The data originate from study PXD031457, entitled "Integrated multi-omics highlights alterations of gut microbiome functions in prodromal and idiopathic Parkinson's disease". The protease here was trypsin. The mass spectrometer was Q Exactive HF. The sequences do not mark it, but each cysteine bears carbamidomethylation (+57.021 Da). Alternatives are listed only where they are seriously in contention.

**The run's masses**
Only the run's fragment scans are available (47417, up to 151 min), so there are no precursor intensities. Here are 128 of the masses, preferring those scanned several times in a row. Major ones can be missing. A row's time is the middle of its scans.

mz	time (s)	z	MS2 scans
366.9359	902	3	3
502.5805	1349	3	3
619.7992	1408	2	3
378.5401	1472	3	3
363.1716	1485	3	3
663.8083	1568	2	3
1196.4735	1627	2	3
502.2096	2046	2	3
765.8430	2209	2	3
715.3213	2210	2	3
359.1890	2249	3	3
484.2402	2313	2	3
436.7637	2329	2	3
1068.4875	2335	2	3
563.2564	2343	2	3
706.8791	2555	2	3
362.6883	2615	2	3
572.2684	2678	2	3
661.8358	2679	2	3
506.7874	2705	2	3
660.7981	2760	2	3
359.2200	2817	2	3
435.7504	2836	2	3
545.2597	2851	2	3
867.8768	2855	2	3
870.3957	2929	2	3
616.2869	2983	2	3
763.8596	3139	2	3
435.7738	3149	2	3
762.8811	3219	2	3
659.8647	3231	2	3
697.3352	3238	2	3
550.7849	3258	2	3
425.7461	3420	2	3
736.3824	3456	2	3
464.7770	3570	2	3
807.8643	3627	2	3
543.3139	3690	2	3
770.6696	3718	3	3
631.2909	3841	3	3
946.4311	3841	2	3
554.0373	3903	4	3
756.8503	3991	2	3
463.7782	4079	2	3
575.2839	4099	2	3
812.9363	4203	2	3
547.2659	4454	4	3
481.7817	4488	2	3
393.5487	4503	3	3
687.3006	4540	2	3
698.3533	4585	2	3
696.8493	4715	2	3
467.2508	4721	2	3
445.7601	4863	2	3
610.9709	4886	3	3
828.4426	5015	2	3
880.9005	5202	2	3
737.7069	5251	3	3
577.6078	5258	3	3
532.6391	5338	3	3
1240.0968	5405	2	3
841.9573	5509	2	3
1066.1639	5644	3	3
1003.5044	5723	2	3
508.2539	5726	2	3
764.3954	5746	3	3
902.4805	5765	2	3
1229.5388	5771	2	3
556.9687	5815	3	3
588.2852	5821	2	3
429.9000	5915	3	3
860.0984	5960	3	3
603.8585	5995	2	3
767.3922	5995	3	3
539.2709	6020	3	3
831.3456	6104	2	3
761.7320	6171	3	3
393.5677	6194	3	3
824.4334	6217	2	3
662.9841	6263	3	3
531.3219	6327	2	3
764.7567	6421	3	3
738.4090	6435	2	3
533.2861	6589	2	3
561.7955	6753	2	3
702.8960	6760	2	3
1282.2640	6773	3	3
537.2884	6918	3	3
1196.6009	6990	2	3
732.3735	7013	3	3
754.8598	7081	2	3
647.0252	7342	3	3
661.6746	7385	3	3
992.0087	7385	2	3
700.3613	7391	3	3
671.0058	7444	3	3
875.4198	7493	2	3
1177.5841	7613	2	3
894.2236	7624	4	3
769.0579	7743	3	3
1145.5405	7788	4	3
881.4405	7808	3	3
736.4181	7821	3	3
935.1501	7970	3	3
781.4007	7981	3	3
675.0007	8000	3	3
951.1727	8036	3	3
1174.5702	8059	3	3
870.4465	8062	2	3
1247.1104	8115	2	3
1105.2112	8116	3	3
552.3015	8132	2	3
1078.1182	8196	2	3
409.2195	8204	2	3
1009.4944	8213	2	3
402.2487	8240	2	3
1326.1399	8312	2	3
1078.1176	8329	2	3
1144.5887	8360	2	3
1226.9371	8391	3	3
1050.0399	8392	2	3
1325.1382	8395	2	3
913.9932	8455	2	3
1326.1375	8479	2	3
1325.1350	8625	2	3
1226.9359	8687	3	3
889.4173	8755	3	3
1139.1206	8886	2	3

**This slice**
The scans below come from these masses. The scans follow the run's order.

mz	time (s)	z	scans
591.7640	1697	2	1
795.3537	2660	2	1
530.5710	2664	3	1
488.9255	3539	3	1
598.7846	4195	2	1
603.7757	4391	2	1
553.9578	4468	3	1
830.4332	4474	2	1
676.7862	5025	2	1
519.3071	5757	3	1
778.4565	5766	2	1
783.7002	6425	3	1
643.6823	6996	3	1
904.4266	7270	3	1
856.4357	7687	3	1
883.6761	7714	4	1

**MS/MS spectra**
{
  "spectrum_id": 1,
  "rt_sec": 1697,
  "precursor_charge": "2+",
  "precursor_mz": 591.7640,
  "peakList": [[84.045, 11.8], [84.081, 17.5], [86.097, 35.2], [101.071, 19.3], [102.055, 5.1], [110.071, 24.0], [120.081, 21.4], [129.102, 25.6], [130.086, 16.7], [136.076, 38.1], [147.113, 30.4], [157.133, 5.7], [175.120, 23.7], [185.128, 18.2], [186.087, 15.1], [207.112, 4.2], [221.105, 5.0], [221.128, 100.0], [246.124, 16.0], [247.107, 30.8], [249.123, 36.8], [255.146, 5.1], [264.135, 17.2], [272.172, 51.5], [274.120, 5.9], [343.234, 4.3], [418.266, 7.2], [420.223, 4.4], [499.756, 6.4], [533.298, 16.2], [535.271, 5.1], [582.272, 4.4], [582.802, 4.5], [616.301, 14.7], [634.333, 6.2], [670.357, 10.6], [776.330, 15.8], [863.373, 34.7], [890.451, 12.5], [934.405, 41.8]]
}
Explained peaks: 221.128 (a2); 272.172 (y2); 934.405 (y8); 249.123 (b2); 863.373 (y7); 175.120 (y1); 120.081 (immonium F); 101.071 (immonium Q); 776.330 (y6); 616.301 (y5); 84.045 (immonium E-18); 102.055 (immonium E); 255.146 (y2-17)
Sequence: TFASCSEQPR
Est. probability: 99%
Close rivals: none found

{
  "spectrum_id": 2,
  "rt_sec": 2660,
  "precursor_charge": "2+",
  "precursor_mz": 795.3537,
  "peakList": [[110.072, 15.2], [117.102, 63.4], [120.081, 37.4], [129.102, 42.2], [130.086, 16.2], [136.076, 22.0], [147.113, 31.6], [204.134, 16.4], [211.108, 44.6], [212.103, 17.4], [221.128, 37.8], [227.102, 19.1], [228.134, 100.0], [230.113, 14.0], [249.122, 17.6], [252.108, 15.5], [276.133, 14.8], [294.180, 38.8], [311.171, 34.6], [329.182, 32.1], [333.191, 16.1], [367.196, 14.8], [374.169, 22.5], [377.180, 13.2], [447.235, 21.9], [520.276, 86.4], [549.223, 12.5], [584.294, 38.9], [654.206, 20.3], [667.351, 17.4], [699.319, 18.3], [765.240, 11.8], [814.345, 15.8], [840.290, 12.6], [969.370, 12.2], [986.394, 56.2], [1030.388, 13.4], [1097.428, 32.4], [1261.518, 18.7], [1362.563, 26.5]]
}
Explained peaks: 228.134 (b2); 986.394 (y8); 211.108 (b2-17); 129.102 (y1-18); 584.294 (y4); 221.128 (int(TF-28)); 120.081 (immonium F); 311.171 (b3-18); 1097.428 (y9-17); 329.182 (b3); 147.113 (y1); 1362.563 (y11); 447.235 (y3); 1261.518 (y10); 699.319 (y5); 249.122 (int(TF)); 212.103 (int(QT-18)); 130.086 (y1-17); 333.191 (y2); 814.345 (y6); 252.108 (int(HN)); 110.072 (immonium H); 276.133 (int(FQ)); 230.113 (int(QT)); 377.180 (int(QTF)); 969.370 (y8-17)
Sequence: VQTFQGDDDHNWK
Est. probability: 99%
Close rivals: none found

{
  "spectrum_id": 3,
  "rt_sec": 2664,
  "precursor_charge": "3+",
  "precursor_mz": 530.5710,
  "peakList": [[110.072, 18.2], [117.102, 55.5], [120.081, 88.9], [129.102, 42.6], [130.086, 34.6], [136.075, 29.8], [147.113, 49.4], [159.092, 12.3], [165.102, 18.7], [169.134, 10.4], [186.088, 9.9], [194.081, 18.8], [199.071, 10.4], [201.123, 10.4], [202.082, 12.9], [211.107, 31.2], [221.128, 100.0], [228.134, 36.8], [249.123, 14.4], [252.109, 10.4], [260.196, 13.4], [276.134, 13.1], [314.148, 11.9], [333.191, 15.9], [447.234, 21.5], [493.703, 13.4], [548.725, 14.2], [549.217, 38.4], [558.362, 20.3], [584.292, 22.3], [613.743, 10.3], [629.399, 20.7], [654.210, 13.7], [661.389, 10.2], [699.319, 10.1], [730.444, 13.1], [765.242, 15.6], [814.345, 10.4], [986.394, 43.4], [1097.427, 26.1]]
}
Same neutral mass as scan 2, in a different charge state and at about the same time. Shared peaks include that scan's b2, y1, y2, y3, y4, y5, y6 and y8.
Explained peaks: 221.128 (int(TF-28)); 120.081 (immonium F); 147.113 (y1); 986.394 (y8); 129.102 (y1-18); 549.217 (y9-17^2+); 228.134 (b2); 130.086 (y1-17); 211.107 (b2-17); 1097.427 (y9-17); 584.292 (y4); 447.234 (y3); 110.072 (immonium H); 333.191 (y2); 249.123 (int(TF)); 548.725 (y9-18^2+); 493.703 (y8^2+); 276.134 (int(FQ)); 159.092 (immonium W); 814.345 (y6); 252.109 (int(HN)); 699.319 (y5); 186.088 (int(QG))
Sequence: VQTFQGDDDHNWK
Est. probability: 99%
Close rivals: none found

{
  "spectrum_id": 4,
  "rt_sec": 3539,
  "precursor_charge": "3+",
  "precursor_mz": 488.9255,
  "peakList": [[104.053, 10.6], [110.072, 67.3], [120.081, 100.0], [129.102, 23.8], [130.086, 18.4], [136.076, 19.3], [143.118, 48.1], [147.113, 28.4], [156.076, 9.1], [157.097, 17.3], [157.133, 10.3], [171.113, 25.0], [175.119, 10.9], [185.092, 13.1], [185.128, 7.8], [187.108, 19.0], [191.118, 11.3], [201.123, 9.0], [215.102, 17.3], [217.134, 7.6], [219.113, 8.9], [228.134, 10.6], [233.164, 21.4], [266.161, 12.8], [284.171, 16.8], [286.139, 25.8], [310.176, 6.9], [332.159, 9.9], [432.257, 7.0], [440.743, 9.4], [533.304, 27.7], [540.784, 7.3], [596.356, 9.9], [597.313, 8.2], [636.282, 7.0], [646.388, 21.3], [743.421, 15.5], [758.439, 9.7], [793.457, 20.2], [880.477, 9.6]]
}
Explained peaks: no assignments
Sequence: no peptide assigned

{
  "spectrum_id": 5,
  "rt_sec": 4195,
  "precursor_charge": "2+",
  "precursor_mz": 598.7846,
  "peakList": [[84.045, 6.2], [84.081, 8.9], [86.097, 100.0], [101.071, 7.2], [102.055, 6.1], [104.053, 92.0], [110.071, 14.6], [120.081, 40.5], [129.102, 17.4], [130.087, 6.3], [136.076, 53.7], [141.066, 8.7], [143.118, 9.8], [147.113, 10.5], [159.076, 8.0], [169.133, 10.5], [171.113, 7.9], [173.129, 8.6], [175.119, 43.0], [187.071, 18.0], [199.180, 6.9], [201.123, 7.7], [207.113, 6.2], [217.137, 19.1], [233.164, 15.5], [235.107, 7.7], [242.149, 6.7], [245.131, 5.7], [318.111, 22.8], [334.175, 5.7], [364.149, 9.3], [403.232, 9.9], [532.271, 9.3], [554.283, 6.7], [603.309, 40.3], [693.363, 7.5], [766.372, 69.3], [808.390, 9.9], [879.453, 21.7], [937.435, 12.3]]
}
Explained peaks: 86.097 (immonium L/I); 104.053 (immonium M); 766.372 (y6); 136.076 (immonium Y); 175.119 (y1); 603.309 (y5); 318.111 (b3); 879.453 (y7); 217.137 (int(ML-28)); 187.071 (b2); 403.232 (y3); 532.271 (y4); 364.149 (int(YAE)); 159.076 (a2); 235.107 (int(YA)); 84.045 (immonium E-18); 207.113 (int(YA-28)); 102.055 (immonium E); 245.131 (int(ML))
Sequence: ADMLYAEIDR
Est. probability: 99%
Close rivals: none found

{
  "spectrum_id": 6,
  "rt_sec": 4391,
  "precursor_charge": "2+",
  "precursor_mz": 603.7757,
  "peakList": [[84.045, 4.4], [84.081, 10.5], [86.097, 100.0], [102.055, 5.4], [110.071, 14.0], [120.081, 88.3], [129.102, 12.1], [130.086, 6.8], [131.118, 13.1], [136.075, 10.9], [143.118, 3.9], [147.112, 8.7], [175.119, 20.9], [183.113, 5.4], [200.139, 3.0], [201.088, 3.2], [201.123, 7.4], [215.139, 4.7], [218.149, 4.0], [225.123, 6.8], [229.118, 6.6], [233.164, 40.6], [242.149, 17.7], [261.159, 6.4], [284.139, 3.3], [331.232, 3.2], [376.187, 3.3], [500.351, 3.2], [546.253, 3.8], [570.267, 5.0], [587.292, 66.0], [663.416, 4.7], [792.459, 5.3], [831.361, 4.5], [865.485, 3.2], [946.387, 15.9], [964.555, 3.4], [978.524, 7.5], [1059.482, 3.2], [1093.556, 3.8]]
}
Explained peaks: 86.097 (immonium L/I); 120.081 (immonium F); 587.292 (y4); 233.164 (a2); 175.119 (y1); 946.387 (y7); 201.123 (int(LN(deam)-28)); 229.118 (int(LN(deam))); 261.159 (b2); 102.055 (immonium E); 570.267 (y4-17); 831.361 (y6); 84.045 (immonium E-18); 284.139 (int(PW)); 376.187 (b3)
Sequence: FLN(deam)EDPWER
Est. probability: 99%
Close rivals: none found

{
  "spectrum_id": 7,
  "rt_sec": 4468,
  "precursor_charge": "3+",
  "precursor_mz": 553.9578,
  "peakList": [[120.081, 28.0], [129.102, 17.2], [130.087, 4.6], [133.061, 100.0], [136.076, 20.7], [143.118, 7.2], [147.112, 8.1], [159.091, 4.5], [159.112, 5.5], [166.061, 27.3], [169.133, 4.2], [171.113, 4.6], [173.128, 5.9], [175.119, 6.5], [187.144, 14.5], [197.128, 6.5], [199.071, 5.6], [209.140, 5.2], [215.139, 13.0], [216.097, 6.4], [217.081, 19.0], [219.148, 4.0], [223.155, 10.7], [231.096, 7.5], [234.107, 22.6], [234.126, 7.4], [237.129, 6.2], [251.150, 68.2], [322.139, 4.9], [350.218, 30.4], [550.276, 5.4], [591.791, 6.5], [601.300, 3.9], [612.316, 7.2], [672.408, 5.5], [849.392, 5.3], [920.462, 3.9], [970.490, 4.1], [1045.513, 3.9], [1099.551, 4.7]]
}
Explained peaks: 133.061 (y1); 251.150 (b2); 350.218 (b3); 120.081 (immonium F); 234.107 (y2); 217.081 (y2-17); 187.144 (int(LT-28)); 215.139 (int(LT)); 223.155 (a2); 231.096 (int(ET)); 612.316 (b5); 197.128 (int(LT-18)); 216.097 (y2-18); 550.276 (b9^2+); 1099.551 (b9); 970.490 (b8); 920.462 (y8)
Sequence: IHVFDKETELTITN
Est. probability: 99%
Close rivals: none found

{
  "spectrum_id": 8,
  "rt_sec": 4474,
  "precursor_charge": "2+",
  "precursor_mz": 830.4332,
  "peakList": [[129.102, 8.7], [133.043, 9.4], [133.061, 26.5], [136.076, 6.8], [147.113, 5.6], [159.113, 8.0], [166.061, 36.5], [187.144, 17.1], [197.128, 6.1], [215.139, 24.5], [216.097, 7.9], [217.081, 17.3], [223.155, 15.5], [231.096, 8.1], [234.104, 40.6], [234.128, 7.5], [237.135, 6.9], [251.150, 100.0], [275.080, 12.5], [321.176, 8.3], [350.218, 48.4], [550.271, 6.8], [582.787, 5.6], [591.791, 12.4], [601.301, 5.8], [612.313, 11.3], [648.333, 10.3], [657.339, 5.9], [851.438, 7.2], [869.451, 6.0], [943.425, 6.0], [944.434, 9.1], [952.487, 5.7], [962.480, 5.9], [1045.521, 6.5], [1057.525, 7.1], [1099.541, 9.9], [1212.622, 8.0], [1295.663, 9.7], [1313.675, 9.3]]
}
Same neutral mass as scan 7, at another charge and at about the same time. The peaks in common include that scan's b2, b3, b5, b9, b9^2+ and y1.
Explained peaks: 251.150 (b2); 350.218 (b3); 133.061 (y1); 215.139 (int(LT)); 217.081 (y2-17); 187.144 (int(LT-28)); 223.155 (a2); 612.313 (b5); 648.333 (b11-18^2+); 1099.541 (b9); 1295.663 (b11-18); 1313.675 (b11); 231.096 (int(ET)); 1212.622 (b10); 216.097 (y2-18); 851.438 (b7-18); 237.135 (int(HV)); 550.271 (b9^2+); 197.128 (int(LT-18)); 869.451 (b7); 657.339 (b11^2+); 952.487 (b8-18)
Sequence: IHVFDKETELTITN
Est. probability: 99%
Close rivals: none found

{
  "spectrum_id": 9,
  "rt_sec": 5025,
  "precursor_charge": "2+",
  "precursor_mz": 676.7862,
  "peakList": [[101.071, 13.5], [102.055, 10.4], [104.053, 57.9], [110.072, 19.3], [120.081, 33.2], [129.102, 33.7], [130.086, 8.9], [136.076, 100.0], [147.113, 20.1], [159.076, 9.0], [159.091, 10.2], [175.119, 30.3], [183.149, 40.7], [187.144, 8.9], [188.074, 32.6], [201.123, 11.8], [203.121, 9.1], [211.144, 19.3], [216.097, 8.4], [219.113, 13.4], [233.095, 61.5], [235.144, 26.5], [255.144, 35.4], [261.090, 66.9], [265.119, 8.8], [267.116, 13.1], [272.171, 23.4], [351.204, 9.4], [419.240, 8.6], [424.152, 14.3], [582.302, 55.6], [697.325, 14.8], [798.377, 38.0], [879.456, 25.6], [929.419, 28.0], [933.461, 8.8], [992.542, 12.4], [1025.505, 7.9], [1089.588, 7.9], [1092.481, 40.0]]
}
Explained peaks: 136.076 (immonium Y); 261.090 (b2); 233.095 (a2); 104.053 (immonium M); 582.302 (y4); 1092.481 (y8); 798.377 (y6); 255.144 (y2-17); 120.081 (immonium F); 175.119 (y1); 929.419 (y7); 272.171 (y2); 697.325 (y5); 424.152 (b3); 102.055 (immonium E); 419.240 (y3)
Sequence: MEYMTDYFPR
Est. probability: 99%
Close rivals: none found

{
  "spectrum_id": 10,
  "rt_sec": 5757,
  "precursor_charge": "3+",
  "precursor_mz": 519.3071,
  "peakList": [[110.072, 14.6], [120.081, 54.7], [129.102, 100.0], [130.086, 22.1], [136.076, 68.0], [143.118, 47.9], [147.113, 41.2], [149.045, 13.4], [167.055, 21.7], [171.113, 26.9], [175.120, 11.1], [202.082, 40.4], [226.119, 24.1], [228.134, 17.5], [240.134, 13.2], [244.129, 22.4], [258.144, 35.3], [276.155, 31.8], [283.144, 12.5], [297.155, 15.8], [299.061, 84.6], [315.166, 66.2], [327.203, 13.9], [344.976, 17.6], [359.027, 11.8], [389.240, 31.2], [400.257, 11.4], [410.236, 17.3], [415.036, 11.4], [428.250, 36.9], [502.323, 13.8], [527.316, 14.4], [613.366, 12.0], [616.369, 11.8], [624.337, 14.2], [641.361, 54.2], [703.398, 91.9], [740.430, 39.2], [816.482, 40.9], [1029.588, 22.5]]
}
Explained peaks: 129.102 (y1-18); 703.398 (y6); 315.166 (int(ADK)); 641.361 (b6); 143.118 (a2); 147.113 (y1); 816.482 (y7); 202.082 (int(SN)); 740.430 (b7); 428.250 (int(ADKL)); 258.144 (a3); 276.155 (y2); 389.240 (y3); 171.113 (b2); 1029.588 (y9); 244.129 (int(DK)); 130.086 (y1-17); 228.134 (int(LN)); 527.316 (b5); 624.337 (b6-17); 327.203 (int(LNV)); 502.323 (y4); 613.366 (a6); 616.369 (y5)
Sequence: VADKLNVISNLLEK
Est. probability: 99%
Close rivals: none found

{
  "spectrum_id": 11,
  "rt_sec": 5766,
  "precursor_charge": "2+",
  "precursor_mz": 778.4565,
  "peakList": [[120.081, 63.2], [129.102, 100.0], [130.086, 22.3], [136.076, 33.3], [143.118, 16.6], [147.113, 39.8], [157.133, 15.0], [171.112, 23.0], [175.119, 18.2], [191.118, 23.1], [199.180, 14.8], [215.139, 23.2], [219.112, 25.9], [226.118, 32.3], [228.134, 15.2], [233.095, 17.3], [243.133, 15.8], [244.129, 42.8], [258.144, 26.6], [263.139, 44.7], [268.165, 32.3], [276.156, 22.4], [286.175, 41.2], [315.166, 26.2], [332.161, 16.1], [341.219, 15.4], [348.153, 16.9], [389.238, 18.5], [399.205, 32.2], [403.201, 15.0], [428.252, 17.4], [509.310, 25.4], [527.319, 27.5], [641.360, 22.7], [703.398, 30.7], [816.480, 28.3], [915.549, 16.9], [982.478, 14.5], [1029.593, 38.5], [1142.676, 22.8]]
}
Same neutral mass as scan 10, at another charge and at about the same time. The peaks in common include scan 10's b5, b6, y1, y2, y3, y6, y7 and y9.
Explained peaks: 129.102 (y1-18); 147.113 (y1); 1029.593 (y9); 703.398 (y6); 816.480 (y7); 527.319 (b5); 258.144 (a3); 315.166 (int(ADK)); 509.310 (b5-18); 171.112 (b2); 1142.676 (y10); 641.360 (b6); 276.156 (y2); 130.086 (y1-17); 389.238 (y3); 428.252 (int(ADKL)); 915.549 (y8); 143.118 (a2); 341.219 (int(NLL))
Sequence: VADKLNVISNLLEK
Est. probability: 99%
Close rivals: none found

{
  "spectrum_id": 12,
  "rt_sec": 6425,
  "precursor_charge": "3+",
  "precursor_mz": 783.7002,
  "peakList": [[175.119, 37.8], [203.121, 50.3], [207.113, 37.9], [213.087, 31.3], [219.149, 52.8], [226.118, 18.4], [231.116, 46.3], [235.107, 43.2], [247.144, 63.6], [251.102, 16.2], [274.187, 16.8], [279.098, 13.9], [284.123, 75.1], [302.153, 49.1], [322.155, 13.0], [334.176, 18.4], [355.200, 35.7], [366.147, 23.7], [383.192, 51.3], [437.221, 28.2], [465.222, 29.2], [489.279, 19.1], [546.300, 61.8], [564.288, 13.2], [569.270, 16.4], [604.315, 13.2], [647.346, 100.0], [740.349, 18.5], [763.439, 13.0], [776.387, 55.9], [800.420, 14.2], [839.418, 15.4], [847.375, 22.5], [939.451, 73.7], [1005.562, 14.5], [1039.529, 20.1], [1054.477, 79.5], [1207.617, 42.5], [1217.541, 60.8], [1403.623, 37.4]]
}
Explained peaks: 647.346 (y6); 1054.477 (y9); 284.123 (int(PDA)); 939.451 (y8); 546.300 (y5); 1217.541 (y10); 776.387 (y7); 383.192 (int(VPDA)); 203.121 (a2); 302.153 (b3); 231.116 (b2); 235.107 (int(AY)); 207.113 (int(AY-28)); 175.119 (y1); 1403.623 (y11); 213.087 (int(PD)); 366.147 (int(MAY)); 489.279 (y4); 334.176 (int(AYV)); 274.187 (y2); 569.270 (int(PDAVW)); 251.102 (int(YD-28)); 279.098 (int(YD)); 564.288 (b5)
Sequence: VMAYVPDAVWYDYETGSQVR
Est. probability: 99%
Close rivals: none found
Looks chimeric with: VFIPASLVSDVYEK (2+), giving 247.144 (b2); 740.349 (y6); 839.418 (y7); 1039.529 (y9); 1207.617 (y11)

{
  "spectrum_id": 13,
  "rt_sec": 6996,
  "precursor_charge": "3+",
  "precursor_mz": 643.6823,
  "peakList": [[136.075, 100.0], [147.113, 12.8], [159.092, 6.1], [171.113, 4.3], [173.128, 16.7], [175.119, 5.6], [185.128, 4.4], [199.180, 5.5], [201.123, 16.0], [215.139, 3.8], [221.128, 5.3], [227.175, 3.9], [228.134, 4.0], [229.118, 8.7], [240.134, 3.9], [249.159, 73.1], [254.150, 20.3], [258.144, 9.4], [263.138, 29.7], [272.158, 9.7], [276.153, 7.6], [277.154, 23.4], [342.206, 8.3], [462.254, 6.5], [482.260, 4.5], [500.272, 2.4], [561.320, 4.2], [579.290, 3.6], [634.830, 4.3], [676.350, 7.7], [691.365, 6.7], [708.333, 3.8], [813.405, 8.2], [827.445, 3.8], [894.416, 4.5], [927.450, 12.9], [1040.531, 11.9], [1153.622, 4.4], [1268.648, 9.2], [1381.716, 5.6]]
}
Explained peaks: 136.075 (immonium Y); 249.159 (a2); 277.154 (b2); 173.128 (int(SI-28)); 201.123 (int(SI)); 927.450 (y8); 147.113 (y1); 1040.531 (y9); 272.158 (y5-18^2+); 258.144 (y2-18); 1268.648 (y11); 229.118 (int(ID)); 813.405 (y7); 676.350 (y6); 276.153 (y2); 691.365 (y12^2+); 462.254 (y4); 1381.716 (y12); 199.180 (int(II-28)); 185.128 (int(LA)); 1153.622 (y10); 634.830 (y11^2+); 561.320 (y5); 228.134 (int(IN)); 227.175 (int(II)); 827.445 (b15^2+)
Sequence: YLASIIDIINHDVSVEK
Est. probability: 99%
Close rivals: none found

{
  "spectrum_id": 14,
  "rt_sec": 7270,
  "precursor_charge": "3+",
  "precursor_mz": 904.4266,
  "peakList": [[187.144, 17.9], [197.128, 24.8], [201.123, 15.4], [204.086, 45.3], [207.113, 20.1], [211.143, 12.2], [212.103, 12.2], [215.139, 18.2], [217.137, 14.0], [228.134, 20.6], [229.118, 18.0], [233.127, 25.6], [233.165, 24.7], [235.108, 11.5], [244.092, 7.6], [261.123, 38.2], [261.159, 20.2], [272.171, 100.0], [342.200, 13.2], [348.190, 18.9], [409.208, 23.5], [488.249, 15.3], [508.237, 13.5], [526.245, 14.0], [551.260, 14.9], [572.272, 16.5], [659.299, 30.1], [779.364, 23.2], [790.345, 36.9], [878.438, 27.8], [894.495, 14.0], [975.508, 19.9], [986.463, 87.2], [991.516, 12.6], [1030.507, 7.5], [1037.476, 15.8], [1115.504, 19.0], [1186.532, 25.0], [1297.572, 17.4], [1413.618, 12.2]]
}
Explained peaks: 986.463 (y8); 790.345 (y6); 659.299 (y5); 1186.532 (y10); 233.165 (a2); 409.208 (y3); 261.159 (b2); 1115.504 (y9); 348.190 (b3); 1297.572 (b11); 572.272 (y4); 1037.476 (b9); 488.249 (int(PYVQ))
Sequence: LFSMVDICAPYVQAEPVMSYFDK at M+1
Est. probability: 99%
Close rivals: none found

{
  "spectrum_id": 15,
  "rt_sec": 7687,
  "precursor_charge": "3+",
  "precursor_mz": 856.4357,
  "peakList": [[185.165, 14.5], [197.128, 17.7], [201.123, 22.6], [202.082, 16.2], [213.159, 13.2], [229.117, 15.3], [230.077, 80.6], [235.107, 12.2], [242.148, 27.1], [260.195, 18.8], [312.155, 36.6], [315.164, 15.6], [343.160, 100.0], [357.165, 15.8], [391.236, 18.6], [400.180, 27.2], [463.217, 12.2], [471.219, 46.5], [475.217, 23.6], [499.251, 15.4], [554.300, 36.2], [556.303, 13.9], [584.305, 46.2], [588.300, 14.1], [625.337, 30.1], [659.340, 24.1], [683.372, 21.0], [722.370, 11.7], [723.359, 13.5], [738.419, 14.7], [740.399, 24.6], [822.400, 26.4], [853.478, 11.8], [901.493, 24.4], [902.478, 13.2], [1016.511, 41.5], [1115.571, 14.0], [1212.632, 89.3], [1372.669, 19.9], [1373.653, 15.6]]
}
Explained peaks: 343.160 (b3); 1212.632 (y10); 230.077 (b2); 471.219 (b4); 584.305 (b5); 1016.511 (y8); 312.155 (int(PVD)); 554.300 (y4); 625.337 (y5); 400.180 (int(GIND)); 242.148 (int(IQ)); 740.399 (b7); 901.493 (y7); 659.340 (int(PVDYLA)); 475.217 (int(PVDY)); 201.123 (int(DI-28)); 683.372 (b6); 1372.669 (y11); 260.195 (y2); 391.236 (y3); 197.128 (int(PV)); 202.082 (a2); 315.164 (a3); 229.117 (int(DI)); 738.419 (y6); 185.165 (int(IV-28)); 588.300 (int(PVDYL)); 1115.571 (y9); 723.359 (b7-17); 213.159 (int(IV)); 235.107 (int(AY)); 463.217 (int(DYLA)); 853.478 (b8)
Sequence: NDIQIVGINDLCPVDYLAYMLK
Est. probability: 99%
Close rivals: none found

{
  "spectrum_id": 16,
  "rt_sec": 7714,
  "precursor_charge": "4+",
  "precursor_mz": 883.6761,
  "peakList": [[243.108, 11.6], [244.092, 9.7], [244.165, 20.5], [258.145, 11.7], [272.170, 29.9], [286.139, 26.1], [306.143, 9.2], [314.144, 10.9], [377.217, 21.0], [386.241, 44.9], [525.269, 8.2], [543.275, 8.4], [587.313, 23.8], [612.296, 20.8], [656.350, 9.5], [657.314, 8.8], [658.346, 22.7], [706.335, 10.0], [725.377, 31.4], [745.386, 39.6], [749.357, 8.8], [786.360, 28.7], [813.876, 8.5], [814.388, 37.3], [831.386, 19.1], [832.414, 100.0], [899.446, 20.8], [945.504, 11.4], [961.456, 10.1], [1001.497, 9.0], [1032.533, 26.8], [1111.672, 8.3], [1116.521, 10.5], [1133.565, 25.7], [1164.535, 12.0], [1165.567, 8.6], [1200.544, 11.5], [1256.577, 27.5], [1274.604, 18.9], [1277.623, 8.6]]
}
Explained peaks: 832.414 (y9); 386.241 (y4); 745.386 (y8); 725.377 (b7); 1256.577 (b12-18); 1032.533 (y11); 286.139 (b3); 1133.565 (y12); 587.313 (y6); 658.346 (y7); 612.296 (b6); 1274.604 (b12); 258.145 (a3); 945.504 (y10); 1116.521 (b10); 244.092 (int(DQ)); 306.143 (int(GTF)); 1001.497 (b9)
Sequence: AVDPQTIFEDASLVFDQSEGTFTSISSANSPAAK at M+1
Est. probability: 90%
Close rivals: none found

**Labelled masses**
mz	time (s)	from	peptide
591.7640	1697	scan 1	TFASCSEQPR
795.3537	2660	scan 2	VQTFQGDDDHNWK
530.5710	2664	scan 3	VQTFQGDDDHNWK
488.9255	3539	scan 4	not assigned
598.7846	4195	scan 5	ADMLYAEIDR
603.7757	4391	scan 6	FLN(deam)EDPWER
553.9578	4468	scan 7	IHVFDKETELTITN
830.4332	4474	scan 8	IHVFDKETELTITN
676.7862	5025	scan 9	MEYMTDYFPR
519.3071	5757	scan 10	VADKLNVISNLLEK
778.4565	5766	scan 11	VADKLNVISNLLEK
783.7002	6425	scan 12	VMAYVPDAVWYDYETGSQVR
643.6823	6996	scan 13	YLASIIDIINHDVSVEK
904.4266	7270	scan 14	LFSMVDICAPYVQAEPVMSYFDK at M+1
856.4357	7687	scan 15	NDIQIVGINDLCPVDYLAYMLK
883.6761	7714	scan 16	AVDPQTIFEDASLVFDQSEGTFTSISSANSPAAK at M+1